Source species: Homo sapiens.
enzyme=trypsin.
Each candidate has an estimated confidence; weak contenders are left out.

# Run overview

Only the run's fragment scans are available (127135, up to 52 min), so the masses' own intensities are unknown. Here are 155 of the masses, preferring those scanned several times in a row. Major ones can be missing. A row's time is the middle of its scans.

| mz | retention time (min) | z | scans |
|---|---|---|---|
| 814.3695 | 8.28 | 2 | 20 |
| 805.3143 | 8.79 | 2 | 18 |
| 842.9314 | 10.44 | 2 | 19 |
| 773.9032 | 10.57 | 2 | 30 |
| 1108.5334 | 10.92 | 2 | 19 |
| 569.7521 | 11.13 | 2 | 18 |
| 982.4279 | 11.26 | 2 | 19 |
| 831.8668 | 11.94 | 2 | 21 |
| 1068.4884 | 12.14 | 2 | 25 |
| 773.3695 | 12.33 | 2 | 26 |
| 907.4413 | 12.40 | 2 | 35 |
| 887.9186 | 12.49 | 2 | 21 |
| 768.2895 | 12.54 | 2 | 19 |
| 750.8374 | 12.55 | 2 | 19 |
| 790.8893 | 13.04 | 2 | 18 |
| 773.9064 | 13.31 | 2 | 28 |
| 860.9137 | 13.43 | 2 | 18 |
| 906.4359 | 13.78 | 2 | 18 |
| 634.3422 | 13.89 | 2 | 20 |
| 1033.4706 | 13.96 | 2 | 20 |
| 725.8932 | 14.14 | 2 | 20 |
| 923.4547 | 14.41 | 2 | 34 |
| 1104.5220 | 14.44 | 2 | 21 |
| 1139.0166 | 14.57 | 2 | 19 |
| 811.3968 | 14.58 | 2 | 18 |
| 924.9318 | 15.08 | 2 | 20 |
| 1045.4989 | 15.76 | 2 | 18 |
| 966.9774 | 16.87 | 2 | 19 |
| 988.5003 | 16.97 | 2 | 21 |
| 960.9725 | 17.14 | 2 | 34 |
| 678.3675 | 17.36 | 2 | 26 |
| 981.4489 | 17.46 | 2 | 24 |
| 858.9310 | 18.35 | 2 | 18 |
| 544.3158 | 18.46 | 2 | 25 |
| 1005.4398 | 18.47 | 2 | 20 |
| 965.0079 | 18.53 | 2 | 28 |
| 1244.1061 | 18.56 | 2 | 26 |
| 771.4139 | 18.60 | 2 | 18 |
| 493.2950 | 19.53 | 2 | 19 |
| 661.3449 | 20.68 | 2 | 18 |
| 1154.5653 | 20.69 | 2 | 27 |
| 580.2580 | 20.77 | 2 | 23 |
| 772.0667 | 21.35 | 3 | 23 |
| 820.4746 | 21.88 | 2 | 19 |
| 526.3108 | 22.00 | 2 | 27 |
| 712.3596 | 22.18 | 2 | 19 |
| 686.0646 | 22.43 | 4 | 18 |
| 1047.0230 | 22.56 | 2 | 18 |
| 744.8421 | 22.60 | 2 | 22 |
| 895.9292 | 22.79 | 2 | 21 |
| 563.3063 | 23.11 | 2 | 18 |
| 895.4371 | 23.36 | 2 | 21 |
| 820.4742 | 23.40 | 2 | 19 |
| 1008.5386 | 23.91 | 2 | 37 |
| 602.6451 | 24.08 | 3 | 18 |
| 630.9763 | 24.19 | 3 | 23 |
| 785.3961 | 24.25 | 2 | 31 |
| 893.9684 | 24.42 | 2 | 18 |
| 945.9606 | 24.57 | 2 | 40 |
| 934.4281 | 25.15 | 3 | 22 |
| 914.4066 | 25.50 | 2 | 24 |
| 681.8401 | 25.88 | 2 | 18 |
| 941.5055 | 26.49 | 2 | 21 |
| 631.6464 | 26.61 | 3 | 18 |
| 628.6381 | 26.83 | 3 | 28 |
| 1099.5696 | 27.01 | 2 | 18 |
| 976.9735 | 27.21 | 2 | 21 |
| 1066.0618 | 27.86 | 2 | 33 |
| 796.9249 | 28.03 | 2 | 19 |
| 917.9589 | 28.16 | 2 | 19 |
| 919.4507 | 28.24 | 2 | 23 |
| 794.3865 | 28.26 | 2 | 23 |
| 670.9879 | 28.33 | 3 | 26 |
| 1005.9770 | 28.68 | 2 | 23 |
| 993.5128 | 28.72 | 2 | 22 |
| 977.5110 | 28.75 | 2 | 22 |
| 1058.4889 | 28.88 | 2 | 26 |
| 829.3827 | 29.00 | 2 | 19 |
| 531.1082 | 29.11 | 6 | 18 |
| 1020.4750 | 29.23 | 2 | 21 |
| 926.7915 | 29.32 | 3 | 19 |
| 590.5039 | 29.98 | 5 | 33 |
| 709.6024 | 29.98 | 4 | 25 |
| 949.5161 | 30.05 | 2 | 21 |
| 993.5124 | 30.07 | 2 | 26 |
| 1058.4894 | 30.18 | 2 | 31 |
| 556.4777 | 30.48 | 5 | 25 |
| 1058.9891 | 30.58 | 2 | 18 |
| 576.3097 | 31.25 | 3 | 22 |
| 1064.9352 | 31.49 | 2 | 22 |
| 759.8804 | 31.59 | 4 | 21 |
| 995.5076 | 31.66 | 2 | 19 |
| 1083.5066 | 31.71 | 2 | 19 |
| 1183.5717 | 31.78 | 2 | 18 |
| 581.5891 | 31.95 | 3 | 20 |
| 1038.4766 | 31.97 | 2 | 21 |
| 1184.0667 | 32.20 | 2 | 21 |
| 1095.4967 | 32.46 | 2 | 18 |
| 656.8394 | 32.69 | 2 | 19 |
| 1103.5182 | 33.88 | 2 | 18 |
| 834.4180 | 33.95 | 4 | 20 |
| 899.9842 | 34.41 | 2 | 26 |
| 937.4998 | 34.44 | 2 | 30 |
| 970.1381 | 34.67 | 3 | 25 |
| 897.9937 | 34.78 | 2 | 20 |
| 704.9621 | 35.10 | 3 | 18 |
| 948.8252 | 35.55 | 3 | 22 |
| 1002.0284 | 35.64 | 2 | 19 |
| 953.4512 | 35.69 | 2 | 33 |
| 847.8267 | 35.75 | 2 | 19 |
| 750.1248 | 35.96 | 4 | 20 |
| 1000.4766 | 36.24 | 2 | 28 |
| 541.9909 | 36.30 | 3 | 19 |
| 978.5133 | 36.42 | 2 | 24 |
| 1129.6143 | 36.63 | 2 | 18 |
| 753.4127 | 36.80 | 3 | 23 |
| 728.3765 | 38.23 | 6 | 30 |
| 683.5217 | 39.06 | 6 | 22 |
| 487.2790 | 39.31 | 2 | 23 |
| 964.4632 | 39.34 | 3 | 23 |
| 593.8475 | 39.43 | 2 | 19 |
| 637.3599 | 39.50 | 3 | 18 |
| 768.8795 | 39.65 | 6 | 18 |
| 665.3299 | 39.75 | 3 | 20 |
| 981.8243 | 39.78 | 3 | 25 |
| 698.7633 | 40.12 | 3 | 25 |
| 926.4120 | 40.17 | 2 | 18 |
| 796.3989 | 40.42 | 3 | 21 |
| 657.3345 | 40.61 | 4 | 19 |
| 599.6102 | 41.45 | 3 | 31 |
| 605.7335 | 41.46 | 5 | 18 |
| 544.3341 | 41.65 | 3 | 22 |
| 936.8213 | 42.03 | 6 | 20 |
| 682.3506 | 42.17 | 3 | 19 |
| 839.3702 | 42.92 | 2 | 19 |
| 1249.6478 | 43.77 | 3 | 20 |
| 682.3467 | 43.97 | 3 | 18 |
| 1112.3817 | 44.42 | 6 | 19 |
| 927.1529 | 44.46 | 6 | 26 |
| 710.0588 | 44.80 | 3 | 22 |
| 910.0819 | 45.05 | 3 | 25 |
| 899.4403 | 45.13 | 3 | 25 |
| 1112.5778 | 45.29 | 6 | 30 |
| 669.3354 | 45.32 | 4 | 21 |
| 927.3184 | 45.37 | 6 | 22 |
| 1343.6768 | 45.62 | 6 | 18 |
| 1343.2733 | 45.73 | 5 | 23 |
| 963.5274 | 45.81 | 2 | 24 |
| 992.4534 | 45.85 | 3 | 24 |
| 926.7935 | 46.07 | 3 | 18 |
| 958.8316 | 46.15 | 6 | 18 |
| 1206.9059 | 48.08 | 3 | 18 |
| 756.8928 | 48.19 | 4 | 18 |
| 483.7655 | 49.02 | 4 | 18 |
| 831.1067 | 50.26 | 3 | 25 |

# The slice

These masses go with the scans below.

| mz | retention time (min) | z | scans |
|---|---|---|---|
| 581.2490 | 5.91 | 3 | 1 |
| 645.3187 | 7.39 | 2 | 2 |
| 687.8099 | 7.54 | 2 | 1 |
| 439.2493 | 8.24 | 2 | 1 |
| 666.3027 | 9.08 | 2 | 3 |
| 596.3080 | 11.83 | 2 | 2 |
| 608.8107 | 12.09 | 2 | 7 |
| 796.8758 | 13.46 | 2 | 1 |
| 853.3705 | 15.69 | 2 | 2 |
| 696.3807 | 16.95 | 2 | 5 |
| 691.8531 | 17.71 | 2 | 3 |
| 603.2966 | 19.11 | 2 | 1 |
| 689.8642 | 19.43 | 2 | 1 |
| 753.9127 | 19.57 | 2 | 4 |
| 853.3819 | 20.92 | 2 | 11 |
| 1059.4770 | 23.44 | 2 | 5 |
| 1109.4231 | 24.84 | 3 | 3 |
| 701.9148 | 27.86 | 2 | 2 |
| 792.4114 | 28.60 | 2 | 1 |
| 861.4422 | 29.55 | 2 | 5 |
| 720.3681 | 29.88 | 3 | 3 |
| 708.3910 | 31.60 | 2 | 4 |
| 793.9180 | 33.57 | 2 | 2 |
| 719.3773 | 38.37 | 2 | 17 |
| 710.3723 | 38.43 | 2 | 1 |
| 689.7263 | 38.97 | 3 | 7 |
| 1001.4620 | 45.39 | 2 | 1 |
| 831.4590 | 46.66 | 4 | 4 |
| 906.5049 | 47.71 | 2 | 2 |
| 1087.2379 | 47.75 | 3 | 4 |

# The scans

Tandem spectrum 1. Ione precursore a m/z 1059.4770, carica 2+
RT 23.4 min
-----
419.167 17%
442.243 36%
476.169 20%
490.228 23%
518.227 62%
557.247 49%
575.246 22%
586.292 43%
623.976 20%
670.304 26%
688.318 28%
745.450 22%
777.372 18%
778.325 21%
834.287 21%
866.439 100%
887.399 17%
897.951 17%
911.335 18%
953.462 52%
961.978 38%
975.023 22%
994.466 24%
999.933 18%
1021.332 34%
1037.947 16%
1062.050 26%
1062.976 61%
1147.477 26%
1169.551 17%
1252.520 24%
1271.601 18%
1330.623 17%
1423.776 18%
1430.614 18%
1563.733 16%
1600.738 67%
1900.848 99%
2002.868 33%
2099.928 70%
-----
Top candidate: MSAVEGIC[Carbamidomethyl]TSESPVIDHQGT 90%
Fragment assignments:
670.30	y_6
866.44	y_8
953.46	y_9
1169.55	y_11
1430.61	y_13
1600.74	y_15
518.23	b_5
575.25	b_6
1252.52	b_12
999.93	b_19^2
557.25	b_6-H2O
1147.48	b_11-H2O
490.23	a_5

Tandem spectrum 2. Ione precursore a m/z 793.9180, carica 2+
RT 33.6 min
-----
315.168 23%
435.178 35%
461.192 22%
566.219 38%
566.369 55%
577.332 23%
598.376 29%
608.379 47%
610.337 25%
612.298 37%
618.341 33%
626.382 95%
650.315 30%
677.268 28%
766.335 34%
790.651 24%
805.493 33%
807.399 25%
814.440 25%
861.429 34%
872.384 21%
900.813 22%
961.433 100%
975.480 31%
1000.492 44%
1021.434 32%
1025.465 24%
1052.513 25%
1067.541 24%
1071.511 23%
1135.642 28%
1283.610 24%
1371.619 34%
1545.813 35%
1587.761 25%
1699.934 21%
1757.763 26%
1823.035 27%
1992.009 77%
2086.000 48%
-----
Top candidate: ILLQGTPVAQMTEDA 60%
Fragment assignments:
435.18	y_4
566.22	y_5
961.43	y_9
626.38	b_6
608.38	b_6-H2O
805.49	b_8-NH3

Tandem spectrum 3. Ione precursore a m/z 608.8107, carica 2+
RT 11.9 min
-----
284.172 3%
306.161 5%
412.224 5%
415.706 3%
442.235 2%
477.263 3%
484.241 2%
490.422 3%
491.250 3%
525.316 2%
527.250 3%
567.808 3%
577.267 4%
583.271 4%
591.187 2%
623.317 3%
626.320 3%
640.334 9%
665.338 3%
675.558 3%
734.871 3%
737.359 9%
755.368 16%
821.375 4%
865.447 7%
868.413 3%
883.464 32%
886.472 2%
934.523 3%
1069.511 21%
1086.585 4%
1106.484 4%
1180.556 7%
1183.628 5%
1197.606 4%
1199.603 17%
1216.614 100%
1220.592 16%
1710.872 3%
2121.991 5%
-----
Top candidate: FWKDN[Deamidated]LQHK 98%
Fragment assignments:
284.17	y_2
412.22	y_3
525.32	y_4
640.33	y_5
755.37	y_6
883.46	y_7
442.24	y_7^2
577.27	b_4
623.32	y_5-NH3
737.36	y_6-H2O
865.45	y_7-H2O
527.25	b_8-NH3^2
306.16	a_2
1216.61	p

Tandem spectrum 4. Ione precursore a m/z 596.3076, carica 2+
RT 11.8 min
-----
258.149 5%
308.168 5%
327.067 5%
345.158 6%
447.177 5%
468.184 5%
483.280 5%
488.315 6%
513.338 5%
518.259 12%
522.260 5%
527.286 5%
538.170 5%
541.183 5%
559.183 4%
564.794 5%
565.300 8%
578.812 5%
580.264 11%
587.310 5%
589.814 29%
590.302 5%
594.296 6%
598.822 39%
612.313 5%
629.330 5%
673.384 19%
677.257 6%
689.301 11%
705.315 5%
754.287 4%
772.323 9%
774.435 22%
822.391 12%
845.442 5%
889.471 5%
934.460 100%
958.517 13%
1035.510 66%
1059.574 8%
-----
Top candidate: [Carbamidomethyl]-VTC[Carbamidomethyl]TNAELVK 85%
Fragment assignments:
488.32	y_4
673.38	y_6
774.44	y_7
934.46	y_8
1035.51	y_9
518.26	y_9^2
258.15	b_2

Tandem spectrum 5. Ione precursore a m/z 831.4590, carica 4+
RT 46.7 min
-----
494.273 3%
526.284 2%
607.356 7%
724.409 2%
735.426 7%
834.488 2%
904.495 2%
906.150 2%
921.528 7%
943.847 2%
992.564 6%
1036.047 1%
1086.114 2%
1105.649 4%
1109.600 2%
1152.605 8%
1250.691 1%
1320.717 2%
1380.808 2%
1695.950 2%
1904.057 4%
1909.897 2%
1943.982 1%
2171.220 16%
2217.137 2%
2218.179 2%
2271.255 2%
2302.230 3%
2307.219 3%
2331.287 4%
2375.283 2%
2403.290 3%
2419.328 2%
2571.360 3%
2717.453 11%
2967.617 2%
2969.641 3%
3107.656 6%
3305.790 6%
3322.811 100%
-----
Top candidate: TLAAHLPAEFTPAVHASLDKFLASVSTVLTSK 90%
Fragment assignments:
735.43	y_7
834.49	y_8
921.53	y_9
992.56	y_10
1105.65	y_11
1380.81	y_13
1695.95	y_16
1904.06	y_18
2171.22	y_21
1086.11	y_21^2
724.41	y_21^3
2419.33	y_23
906.15	y_26^3
943.85	y_27^3
494.27	b_5
607.36	b_6
904.50	b_9
526.28	b_10^2
1152.61	b_11
1320.72	b_13
1036.05	b_20^2
2218.18	b_21
1109.60	b_21^2
2331.29	b_22
2571.36	b_25-NH3
3322.81	p

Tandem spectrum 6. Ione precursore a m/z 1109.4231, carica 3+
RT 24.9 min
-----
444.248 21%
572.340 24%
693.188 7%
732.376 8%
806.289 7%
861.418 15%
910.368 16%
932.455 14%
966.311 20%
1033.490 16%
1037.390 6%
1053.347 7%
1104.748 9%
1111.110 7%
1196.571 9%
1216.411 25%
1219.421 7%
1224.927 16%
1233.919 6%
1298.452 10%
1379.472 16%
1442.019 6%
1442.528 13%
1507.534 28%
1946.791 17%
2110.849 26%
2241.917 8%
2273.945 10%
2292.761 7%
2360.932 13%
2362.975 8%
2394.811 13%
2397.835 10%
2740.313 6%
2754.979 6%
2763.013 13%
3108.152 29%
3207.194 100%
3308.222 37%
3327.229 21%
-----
Top candidate: C[Carbamidomethyl]QC[Carbamidomethyl]DELC[Carbamidomethyl]SYYQSC[Carbamidomethyl]C[Carbamidomethyl]TDYTAEC[Carbamidomethyl]KPQVT 99%
Fragment assignments:
444.25	y_4
572.34	y_5
732.38	y_6
861.42	y_7
932.46	y_8
1033.49	y_9
1196.57	y_10
910.37	y_15^2
2110.85	y_17
2273.95	y_18
2360.93	y_19
693.19	b_5
806.29	b_6
966.31	b_7
1053.35	b_8
1216.41	b_9
1379.47	b_10
1507.53	b_11
2394.81	b_18
1442.02	b_22^2
3108.15	b_24
3207.19	b_25
1442.53	b_22^2 M+1

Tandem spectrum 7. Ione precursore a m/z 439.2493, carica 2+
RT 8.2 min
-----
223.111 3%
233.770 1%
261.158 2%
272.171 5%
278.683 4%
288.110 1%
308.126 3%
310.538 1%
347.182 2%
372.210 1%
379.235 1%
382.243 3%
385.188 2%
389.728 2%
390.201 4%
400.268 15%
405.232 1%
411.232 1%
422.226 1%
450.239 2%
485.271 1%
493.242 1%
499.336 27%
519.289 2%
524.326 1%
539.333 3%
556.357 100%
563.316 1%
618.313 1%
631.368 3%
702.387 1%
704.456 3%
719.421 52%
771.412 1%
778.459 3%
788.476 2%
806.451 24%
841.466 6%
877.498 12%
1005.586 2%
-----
Top candidate: ASYGVKPR 99%
Fragment assignments:
272.17	y_2
400.27	y_3
499.34	y_4
556.36	y_5
278.68	y_5^2
719.42	y_6
806.45	y_7
539.33	y_5-NH3
702.39	y_6-NH3
308.13	internal SYG
382.24	internal GVKP

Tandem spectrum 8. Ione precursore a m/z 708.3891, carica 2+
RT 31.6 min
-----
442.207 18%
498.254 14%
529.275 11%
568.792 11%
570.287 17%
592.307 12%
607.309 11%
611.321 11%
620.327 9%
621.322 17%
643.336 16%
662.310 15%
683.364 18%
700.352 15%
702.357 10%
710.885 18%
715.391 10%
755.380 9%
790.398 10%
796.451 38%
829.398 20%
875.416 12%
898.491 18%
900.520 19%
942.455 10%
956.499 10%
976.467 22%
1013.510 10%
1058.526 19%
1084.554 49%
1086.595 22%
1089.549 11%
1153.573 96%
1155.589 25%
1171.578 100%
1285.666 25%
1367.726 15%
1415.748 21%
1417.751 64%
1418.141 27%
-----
Top candidate: KSPQELLC[Carbamidomethyl]GASLI 90%
Fragment assignments:
570.29	b_5
683.36	b_6
796.45	b_7
956.50	b_8
1013.51	b_9
1084.55	b_10
1171.58	b_11
715.39	y_7-H2O
498.25	b_9-H2O^2
1153.57	b_11-H2O
1415.75	p

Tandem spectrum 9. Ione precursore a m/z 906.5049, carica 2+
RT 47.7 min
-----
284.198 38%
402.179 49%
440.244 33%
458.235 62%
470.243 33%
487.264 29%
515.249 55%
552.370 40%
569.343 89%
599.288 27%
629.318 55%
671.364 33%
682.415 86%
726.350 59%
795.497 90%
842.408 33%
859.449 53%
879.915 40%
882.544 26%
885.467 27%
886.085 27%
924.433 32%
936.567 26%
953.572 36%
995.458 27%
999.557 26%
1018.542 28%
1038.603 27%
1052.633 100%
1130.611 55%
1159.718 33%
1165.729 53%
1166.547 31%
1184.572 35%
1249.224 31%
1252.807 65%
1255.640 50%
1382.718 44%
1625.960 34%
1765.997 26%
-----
Top candidate: GLLVGEILSAVLSQEGIN 80%
Fragment assignments:
859.45	y_8
1130.61	y_11
284.20	b_3
682.42	b_7
795.50	b_8
882.54	b_9
953.57	b_10
1052.63	b_11
1165.73	b_12

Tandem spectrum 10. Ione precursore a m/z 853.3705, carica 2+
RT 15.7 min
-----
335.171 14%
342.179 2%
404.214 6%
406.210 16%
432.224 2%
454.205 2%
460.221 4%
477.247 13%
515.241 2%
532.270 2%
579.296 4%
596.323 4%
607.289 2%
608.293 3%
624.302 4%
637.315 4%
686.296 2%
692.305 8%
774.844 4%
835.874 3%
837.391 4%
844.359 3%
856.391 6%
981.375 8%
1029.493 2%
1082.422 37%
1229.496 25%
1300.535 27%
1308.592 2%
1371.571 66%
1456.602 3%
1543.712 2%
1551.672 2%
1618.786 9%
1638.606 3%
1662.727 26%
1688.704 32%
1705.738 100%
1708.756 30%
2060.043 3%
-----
Top candidate: YK[Carbamyl]AAFTEC[Carbamidomethyl]C[Carbamidomethyl]QAADK 85%; else [Carbamyl]-YKAAFTEC[Carbamidomethyl]C[Carbamidomethyl]QAADK 5%
Same sequence; the site is what is uncertain.
Fragment assignments for the first candidate:
404.21	y_4
532.27	y_5
692.31	y_6
981.38	y_8
1082.42	y_9
1229.50	y_10
1300.54	y_11
1371.57	y_12
686.30	y_12^2
335.17	b_2
406.21	b_3
477.25	b_4
515.24	y_5-NH3
460.22	b_4-NH3
607.29	b_5-NH3
837.39	b_7-NH3
844.36	p-H2O^2
1705.74	p

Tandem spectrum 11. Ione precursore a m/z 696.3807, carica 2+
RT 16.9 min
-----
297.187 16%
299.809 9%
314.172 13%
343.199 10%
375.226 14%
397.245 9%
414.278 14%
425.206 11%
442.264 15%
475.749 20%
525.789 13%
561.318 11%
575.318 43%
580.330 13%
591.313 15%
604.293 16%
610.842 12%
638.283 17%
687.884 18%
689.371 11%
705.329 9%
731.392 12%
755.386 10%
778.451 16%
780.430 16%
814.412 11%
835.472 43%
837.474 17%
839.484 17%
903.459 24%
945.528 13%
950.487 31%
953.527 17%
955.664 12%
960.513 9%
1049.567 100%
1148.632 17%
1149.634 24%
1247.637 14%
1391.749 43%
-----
Top candidate: ATAVVDGAFK[Carbamidomethyl]EVK 55%; else ATAVVDGAFKE[Carbamidomethyl]VK 15%
Same sequence; the site is what is uncertain.
Fragment assignments for the first candidate:
375.23	y_3
778.45	y_6
835.47	y_7
950.49	y_8
475.75	y_8^2
1049.57	y_9
1148.63	y_10
343.20	b_4
442.26	b_5
814.41	b_9-H2O
314.17	internal VVD
1149.63	y_10 M+1

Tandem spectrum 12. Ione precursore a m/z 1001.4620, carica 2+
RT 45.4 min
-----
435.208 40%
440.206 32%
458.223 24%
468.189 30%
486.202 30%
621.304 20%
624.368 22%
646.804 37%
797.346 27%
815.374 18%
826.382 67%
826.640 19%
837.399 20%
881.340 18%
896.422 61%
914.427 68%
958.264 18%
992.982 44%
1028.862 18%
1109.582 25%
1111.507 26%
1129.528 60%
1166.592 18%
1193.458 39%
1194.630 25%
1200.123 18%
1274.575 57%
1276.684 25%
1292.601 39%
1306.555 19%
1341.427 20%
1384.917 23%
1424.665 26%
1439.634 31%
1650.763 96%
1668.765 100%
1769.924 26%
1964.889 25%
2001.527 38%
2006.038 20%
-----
Top candidate: EPC[Carbamidomethyl]VESLVSQYFQTVTD 99%
Fragment assignments:
435.21	y_4
486.20	b_4
815.37	b_7
914.43	b_8
1129.53	b_10
1292.60	b_11
1439.63	b_12
1668.77	b_14
468.19	b_4-H2O
797.35	b_7-H2O
896.42	b_8-H2O
1111.51	b_10-H2O
1274.58	b_11-H2O
1650.76	b_14-H2O

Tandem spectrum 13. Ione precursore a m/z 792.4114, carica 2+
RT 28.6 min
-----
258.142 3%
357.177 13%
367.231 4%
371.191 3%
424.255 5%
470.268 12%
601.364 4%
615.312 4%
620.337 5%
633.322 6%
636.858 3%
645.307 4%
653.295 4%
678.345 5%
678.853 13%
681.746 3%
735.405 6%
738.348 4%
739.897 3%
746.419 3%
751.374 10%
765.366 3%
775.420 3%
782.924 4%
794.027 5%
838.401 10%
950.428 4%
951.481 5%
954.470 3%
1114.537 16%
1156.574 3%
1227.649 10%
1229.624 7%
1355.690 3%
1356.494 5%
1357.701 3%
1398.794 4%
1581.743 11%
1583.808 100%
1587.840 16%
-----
Top candidate: DLGALYLSMKDTEK 90%
Fragment assignments:
620.34	y_5
751.37	y_6
838.40	y_7
951.48	y_8
1114.54	y_9
1227.65	y_10
1355.69	y_12
678.35	y_12^2
357.18	b_4
470.27	b_5
633.32	b_6
746.42	b_7
615.31	b_6-H2O
258.14	a_3
1583.81	p

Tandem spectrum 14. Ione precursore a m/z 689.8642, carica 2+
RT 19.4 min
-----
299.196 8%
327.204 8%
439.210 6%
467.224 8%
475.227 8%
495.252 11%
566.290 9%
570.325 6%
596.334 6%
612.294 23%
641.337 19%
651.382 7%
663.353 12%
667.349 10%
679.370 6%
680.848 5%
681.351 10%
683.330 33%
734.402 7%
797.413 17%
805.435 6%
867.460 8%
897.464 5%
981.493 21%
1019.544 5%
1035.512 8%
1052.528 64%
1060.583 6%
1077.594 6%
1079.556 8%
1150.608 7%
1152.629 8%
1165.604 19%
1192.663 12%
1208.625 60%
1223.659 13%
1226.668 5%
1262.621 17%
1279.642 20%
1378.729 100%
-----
Top candidate: VAGVANALAHRYH 90%
Fragment assignments:
612.29	y_4
683.33	y_5
867.46	y_7
981.49	y_8
1052.53	y_9
1208.63	y_11
1279.64	y_12
327.20	b_4
1060.58	b_11
1223.66	b_12
1035.51	y_9-NH3
1262.62	y_12-NH3
495.25	b_6-NH3
566.29	b_7-NH3
679.37	b_8-NH3
680.85	p-H2O^2
681.35	p-NH3^2
1378.73	p

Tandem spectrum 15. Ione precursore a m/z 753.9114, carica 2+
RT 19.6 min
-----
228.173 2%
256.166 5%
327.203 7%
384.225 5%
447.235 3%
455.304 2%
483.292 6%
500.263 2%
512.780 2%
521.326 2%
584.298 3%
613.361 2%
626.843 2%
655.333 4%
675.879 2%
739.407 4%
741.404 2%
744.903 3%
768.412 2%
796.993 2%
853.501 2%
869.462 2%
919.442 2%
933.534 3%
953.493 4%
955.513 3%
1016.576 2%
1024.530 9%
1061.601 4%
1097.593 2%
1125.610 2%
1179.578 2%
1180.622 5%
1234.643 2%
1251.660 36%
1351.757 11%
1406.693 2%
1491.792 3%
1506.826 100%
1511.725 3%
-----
Top candidate: INVGGLNHEVLWR 90%
Fragment assignments:
953.49	y_7
1180.62	y_10
327.20	b_3
384.23	b_4
744.90	p-H2O^2
1506.83	p

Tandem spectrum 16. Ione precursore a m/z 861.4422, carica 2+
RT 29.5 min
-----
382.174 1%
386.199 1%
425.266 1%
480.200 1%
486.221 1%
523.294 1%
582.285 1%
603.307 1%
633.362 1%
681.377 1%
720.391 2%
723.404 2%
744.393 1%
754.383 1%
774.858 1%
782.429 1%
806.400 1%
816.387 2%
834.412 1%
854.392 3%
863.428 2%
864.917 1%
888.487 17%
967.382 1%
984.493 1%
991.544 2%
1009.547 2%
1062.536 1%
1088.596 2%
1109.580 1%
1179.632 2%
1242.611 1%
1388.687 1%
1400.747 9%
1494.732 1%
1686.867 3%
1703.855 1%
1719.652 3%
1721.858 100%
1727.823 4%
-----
Top candidate: SFSPSQSLPASHAHLR 90%
Fragment assignments:
425.27	y_3
633.36	y_5
720.39	y_6
888.49	y_8
1088.60	y_10
1400.75	y_13
744.39	y_14^2
834.41	b_8
816.39	b_8-H2O
984.49	b_10-H2O

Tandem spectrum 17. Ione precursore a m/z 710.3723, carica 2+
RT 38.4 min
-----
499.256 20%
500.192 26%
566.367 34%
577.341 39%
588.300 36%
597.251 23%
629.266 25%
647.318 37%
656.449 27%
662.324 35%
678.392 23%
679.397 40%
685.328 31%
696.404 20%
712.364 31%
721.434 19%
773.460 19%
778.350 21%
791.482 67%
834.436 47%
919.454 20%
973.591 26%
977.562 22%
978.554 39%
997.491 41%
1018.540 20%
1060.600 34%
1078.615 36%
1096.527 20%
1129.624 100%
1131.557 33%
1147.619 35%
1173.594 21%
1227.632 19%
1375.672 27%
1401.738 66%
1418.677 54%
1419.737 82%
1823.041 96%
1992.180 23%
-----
Top candidate: GGSAS[Dehydrated]TWLTAFALR 25%; else GGSAST[Dehydrated]WLTAFALR 15%
Same sequence; the site is what is uncertain.
Fragment assignments for the first candidate:
577.34	y_5
678.39	y_6
791.48	y_7
977.56	y_8
1078.62	y_9
1147.62	y_10
629.27	b_7
773.46	y_7-H2O
1060.60	y_9-H2O
1129.62	y_10-H2O
1227.63	b_13-H2O
1419.74	p

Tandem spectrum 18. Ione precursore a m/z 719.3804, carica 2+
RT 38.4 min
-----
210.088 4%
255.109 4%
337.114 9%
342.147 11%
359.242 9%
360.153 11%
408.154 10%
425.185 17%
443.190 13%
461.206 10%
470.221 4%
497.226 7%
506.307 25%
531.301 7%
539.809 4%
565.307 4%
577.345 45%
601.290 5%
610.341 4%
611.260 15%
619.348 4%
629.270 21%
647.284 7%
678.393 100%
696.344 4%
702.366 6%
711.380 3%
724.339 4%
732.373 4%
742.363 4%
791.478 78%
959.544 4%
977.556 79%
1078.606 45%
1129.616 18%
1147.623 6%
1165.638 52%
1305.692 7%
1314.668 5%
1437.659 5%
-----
Top candidate: GGSASTWLTAFALR 99%
Fragment assignments:
359.24	y_3
506.31	y_4
577.35	y_5
678.39	y_6
791.48	y_7
977.56	y_8
1078.61	y_9
539.81	y_9^2
1165.64	y_10
360.15	b_5
461.21	b_6
647.28	b_7
959.54	y_8-H2O
531.30	y_9-NH3^2
1147.62	y_10-H2O
1305.69	y_12-H2O
255.11	b_4-H2O
342.15	b_5-H2O
443.19	b_6-H2O
629.27	b_7-H2O
742.36	b_8-H2O

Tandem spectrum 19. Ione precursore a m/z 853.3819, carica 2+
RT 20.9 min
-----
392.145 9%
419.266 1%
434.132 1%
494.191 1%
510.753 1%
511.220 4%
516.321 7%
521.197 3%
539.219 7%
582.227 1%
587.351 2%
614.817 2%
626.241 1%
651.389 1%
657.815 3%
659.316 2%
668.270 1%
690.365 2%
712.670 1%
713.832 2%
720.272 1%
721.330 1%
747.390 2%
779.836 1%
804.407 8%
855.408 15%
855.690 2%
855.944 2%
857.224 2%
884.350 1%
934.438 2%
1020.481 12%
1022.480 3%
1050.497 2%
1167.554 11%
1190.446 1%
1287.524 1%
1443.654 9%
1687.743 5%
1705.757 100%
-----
Top candidate: FDEFFSEGC[Carbamidomethyl]APGSKK 99%
Fragment assignments:
419.27	y_4
516.32	y_5
587.35	y_6
747.39	y_7
804.41	y_8
1020.48	y_10
510.75	y_10^2
1167.55	y_11
657.82	y_12^2
1443.65	y_13
779.84	y_14^2
392.15	b_3
539.22	b_4
1190.45	b_10
1287.52	b_11
713.83	y_13-NH3^2
521.20	b_4-H2O
668.27	b_5-H2O
884.35	b_7-H2O
511.22	a_4
1705.76	p

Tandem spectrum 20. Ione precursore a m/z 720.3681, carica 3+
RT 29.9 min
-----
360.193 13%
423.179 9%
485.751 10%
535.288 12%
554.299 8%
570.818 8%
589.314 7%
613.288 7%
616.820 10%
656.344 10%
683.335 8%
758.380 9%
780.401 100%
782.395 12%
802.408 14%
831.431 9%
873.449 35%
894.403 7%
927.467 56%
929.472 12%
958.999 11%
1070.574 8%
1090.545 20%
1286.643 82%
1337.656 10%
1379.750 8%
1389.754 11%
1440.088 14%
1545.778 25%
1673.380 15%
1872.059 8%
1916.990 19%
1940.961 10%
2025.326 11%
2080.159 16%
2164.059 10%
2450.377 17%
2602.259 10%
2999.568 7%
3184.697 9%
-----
Top candidate: NKESPVFAPVYFPEELHR 99%
Fragment assignments:
554.30	y_4
683.34	y_5
780.40	y_6
927.47	y_7
1090.55	y_8
1286.64	y_10
1916.99	y_16
959.00	y_16^2
802.41	b_7
873.45	b_8
485.75	b_9^2
535.29	b_10^2
616.82	b_11^2
360.19	internal PVY

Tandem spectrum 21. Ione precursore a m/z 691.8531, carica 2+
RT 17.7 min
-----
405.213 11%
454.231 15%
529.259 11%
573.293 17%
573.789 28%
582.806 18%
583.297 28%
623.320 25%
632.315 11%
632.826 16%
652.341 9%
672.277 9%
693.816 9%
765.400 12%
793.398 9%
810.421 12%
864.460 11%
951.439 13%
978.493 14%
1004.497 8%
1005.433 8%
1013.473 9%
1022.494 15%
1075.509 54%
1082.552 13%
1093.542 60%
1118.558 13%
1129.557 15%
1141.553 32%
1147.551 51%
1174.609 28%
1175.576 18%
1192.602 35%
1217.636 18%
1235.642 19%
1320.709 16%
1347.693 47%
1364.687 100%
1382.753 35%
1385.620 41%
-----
Top candidate: QLYNKYPDAVAT 99%
Fragment assignments:
573.29	y_6
864.46	y_8
978.49	y_9
1141.55	y_10
405.21	b_3
810.42	b_6
454.23	b_7^2
1022.49	b_8
1093.54	b_9
1192.60	b_10
632.32	b_11^2
793.40	b_6-NH3
1004.50	b_8-H2O
1075.51	b_9-H2O
1174.61	b_10-H2O
1175.58	b_10-NH3
623.32	b_11-H2O^2

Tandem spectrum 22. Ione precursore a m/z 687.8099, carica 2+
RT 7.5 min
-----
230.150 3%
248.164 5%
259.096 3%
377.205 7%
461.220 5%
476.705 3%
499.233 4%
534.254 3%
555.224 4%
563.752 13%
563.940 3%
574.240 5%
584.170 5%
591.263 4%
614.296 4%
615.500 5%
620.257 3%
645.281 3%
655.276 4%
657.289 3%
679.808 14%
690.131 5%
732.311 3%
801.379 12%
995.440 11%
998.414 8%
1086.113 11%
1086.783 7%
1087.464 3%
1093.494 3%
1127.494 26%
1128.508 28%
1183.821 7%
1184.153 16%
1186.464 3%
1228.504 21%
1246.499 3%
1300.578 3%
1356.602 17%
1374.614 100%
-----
Top candidate: FTMGHSAHEETK 99%
Fragment assignments:
248.16	y_2
377.21	y_3
801.38	y_7
995.44	y_9
563.75	y_10^2
574.24	b_5
732.31	b_7
998.41	b_9
1228.50	b_11
230.15	y_2-H2O
555.22	b_10-H2O^2
1374.61	p

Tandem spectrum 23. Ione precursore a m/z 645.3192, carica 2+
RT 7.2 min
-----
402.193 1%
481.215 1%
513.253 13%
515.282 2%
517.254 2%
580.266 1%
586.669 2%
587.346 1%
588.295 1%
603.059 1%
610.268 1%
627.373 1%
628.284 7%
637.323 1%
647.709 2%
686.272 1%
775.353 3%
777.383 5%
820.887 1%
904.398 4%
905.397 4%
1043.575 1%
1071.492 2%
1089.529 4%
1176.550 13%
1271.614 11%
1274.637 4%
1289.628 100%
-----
Top candidate: LSGKEFN[Deamidated]HNSR 99%
Fragment assignments:
513.25	y_4
628.28	y_5
775.35	y_6
904.40	y_7
1176.55	y_10
515.28	b_5
777.38	b_7
610.27	y_5-H2O
580.27	y_10-NH3^2
1289.63	p
905.40	y_7 M+1

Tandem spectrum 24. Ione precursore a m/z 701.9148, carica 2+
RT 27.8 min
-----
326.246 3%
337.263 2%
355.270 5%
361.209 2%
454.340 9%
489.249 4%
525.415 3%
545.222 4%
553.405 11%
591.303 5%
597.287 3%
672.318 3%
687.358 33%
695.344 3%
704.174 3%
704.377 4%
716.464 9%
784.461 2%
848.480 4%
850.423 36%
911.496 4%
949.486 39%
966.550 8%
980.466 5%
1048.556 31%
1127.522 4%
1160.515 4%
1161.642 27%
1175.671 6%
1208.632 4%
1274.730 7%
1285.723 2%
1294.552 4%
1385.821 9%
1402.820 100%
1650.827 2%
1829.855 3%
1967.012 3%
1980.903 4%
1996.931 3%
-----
Top candidate: KLLHVFLLFLC[Carbamidomethyl] 55%
Fragment assignments:
911.50	y_7
1048.56	y_8
1161.64	y_9
1274.73	y_10
355.27	b_3
337.26	b_3-H2O
1402.82	p

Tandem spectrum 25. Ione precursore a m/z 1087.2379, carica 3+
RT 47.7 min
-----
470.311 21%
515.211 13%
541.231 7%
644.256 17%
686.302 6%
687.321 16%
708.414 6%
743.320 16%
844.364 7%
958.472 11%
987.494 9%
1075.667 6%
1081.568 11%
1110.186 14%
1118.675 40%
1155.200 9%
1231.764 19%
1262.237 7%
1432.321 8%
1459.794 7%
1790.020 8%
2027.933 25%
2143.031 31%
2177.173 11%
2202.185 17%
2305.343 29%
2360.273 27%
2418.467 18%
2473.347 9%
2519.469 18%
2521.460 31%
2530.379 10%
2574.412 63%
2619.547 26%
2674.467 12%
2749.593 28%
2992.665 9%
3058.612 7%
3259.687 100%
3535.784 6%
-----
Top candidate: VQDDEVGDGTTSVTVLAAELLREAESLIAKK with an M+2 precursor 55%
Fragment assignments:
686.30	b_6
743.32	b_7

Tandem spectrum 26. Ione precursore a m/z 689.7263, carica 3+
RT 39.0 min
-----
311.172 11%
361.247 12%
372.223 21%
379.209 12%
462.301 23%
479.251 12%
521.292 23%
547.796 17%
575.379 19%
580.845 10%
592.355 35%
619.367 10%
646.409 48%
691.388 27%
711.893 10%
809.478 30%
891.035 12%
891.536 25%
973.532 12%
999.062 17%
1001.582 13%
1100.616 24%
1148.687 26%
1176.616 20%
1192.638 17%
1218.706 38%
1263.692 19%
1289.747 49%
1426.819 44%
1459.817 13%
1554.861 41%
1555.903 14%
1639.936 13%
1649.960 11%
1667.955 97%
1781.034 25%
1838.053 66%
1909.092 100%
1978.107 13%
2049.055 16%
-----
Top candidate: ASAGLLGAHAAAIT[Dehydrated]AYALTLTK 70%
Fragment assignments:
361.25	y_3
462.30	y_4
575.38	y_5
646.41	y_6
809.48	y_7
1218.71	y_12
1289.75	y_13
1426.82	y_14
1554.86	y_16
1667.96	y_17
1781.03	y_18
891.04	y_18^2
1838.05	y_19
1909.09	y_20
1649.96	y_17-H2O
1978.11	y_21-H2O
973.53	b_12-H2O
379.21	internal LGAH
891.54	y_18^2 M+1

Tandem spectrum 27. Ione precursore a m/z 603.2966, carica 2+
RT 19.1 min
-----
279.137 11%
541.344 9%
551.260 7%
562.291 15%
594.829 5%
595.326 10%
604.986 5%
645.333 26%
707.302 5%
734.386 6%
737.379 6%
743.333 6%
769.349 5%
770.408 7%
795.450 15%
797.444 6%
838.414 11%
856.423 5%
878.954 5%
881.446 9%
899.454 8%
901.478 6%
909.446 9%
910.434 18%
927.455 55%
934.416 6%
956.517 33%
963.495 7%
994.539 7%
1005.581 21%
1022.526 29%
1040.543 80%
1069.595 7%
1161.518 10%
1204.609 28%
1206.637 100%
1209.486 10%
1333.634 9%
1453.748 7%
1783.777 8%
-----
Top candidate: ENLDRDIALM[Oxidation] 99%
Fragment assignments:
279.14	y_2
734.39	y_6
743.33	b_6
856.42	b_7
927.46	b_8
1040.54	b_9
838.41	b_7-H2O
909.45	b_8-H2O
910.43	b_8-NH3
1022.53	b_9-H2O
899.45	a_8

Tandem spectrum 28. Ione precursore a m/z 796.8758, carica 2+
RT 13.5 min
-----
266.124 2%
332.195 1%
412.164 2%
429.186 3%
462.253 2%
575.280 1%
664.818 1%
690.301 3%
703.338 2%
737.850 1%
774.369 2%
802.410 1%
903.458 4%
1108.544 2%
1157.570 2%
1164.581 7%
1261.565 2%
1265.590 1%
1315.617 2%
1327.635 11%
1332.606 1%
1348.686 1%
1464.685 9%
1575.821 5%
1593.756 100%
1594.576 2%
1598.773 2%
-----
Top candidate: [Carbamidomethyl]-AHYGGFTVQNEANK 80%; else AH[Carbamidomethyl]YGGFTVQNEANK 10%
Same sequence; the site is what is uncertain.
Fragment assignments for the first candidate:
332.20	y_3
575.28	y_5
703.34	y_6
802.41	y_7
903.46	y_8
1164.58	y_11
1327.64	y_12
1464.69	y_13
266.12	b_2
429.19	b_3
690.30	b_6
1261.57	b_11
1332.61	b_12

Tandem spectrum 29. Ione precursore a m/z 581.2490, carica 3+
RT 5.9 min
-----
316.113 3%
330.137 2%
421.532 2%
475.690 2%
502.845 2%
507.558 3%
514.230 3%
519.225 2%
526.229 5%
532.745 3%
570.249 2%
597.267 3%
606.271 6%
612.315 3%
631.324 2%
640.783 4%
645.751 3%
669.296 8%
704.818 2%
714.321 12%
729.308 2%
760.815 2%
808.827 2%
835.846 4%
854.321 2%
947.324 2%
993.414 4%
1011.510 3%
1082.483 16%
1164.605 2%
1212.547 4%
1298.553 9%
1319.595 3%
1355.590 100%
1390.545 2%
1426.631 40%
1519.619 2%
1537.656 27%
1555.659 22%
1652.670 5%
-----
Top candidate: ADEAGSEADHEGTHSTK 90%
Fragment assignments:
1082.48	y_10
606.27	y_11^2
1298.55	y_12
1355.59	y_13
1426.63	y_14
1555.66	y_15
519.23	y_15^3
835.85	y_16^2
316.11	b_3
612.32	y_6-H2O
532.75	y_10-H2O^2
597.27	y_11-H2O^2
640.78	y_12-H2O^2
669.30	y_13-H2O^2
1537.66	y_15-H2O
1652.67	y_16-H2O

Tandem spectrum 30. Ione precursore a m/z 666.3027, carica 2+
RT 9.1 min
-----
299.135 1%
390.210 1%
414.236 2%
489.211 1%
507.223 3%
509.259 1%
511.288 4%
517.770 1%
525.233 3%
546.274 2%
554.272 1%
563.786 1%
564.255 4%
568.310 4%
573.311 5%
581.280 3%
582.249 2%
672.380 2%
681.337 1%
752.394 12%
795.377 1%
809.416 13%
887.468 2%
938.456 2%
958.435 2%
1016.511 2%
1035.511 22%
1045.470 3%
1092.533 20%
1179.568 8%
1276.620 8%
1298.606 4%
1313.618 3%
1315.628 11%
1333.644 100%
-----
Top candidate: TGQSYNQYSQR 90%
Fragment assignments:
390.21	y_3
681.34	y_5
795.38	y_6
958.44	y_7
1045.47	y_8

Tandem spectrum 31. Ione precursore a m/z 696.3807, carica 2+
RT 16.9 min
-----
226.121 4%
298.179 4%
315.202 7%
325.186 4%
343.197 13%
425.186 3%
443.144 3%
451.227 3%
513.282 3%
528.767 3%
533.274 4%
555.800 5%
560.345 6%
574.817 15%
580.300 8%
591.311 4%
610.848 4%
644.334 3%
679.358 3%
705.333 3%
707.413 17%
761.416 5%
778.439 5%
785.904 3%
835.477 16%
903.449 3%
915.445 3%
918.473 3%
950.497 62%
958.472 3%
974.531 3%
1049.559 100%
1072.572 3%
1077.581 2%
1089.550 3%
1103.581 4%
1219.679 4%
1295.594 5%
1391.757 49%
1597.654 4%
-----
Top candidate: ATAVVDGAFK[Carbamidomethyl]EVK 35%; else ATAVVDGAFKE[Carbamidomethyl]VK 20%; else ATAVVDGAFKEVK[Carbamidomethyl] 15%
Same sequence; the site is what is uncertain.
Fragment assignments for the first candidate:
560.35	y_4
707.41	y_5
778.44	y_6
835.48	y_7
950.50	y_8
1049.56	y_9
574.82	y_10^2
1219.68	y_11
343.20	b_4
761.42	y_6-NH3
226.12	b_3-H2O
325.19	b_4-H2O
315.20	a_4
1391.76	p
533.27	internal AFK[Carbamidomethyl]E

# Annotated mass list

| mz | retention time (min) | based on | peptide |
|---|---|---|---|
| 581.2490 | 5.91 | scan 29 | ADEAGSEADHEGTHSTK |
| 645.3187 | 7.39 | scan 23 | LSGKEFN[Deamidated]HNSR |
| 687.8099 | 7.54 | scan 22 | FTMGHSAHEETK |
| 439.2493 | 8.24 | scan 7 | ASYGVKPR |
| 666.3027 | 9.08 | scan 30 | TGQSYNQYSQR |
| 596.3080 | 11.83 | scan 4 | [Carbamidomethyl]-VTC[Carbamidomethyl]TNAELVK |
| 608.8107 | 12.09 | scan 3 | FWKDN[Deamidated]LQHK |
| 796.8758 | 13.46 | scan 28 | [Carbamidomethyl]-AHYGGFTVQNEANK (site uncertain) |
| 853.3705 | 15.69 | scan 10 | YK[Carbamyl]AAFTEC[Carbamidomethyl]C[Carbamidomethyl]QAADK (site uncertain) |
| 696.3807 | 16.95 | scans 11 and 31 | ATAVVDGAFK[Carbamidomethyl]EVK (uncertain) |
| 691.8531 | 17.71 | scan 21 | QLYNKYPDAVAT |
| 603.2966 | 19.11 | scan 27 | ENLDRDIALM[Oxidation] |
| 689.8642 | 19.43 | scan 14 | VAGVANALAHRYH |
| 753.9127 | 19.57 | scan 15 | INVGGLNHEVLWR |
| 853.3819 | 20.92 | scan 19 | FDEFFSEGC[Carbamidomethyl]APGSKK |
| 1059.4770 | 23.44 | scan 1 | MSAVEGIC[Carbamidomethyl]TSESPVIDHQGT |
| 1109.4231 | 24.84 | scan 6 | C[Carbamidomethyl]QC[Carbamidomethyl]DELC[Carbamidomethyl]SYYQSC[Carbamidomethyl]C[Carbamidomethyl]TDYTAEC[Carbamidomethyl]KPQVT |
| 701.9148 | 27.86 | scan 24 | KLLHVFLLFLC[Carbamidomethyl] (uncertain) |
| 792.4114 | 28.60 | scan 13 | DLGALYLSMKDTEK |
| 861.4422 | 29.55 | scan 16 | SFSPSQSLPASHAHLR |
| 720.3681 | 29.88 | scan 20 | NKESPVFAPVYFPEELHR |
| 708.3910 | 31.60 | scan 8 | KSPQELLC[Carbamidomethyl]GASLI |
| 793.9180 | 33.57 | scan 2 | ILLQGTPVAQMTEDA (uncertain) |
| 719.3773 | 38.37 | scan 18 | GGSASTWLTAFALR |
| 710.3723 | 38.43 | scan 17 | GGSAS[Dehydrated]TWLTAFALR (only a guess) |
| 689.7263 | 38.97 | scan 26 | ASAGLLGAHAAAIT[Dehydrated]AYALTLTK (uncertain) |
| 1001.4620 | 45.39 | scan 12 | EPC[Carbamidomethyl]VESLVSQYFQTVTD |
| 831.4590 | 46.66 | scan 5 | TLAAHLPAEFTPAVHASLDKFLASVSTVLTSK |
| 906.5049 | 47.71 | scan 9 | GLLVGEILSAVLSQEGIN (uncertain) |
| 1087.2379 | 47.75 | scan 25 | VQDDEVGDGTTSVTVLAAELLREAESLIAKK with an M+2 precursor (uncertain) |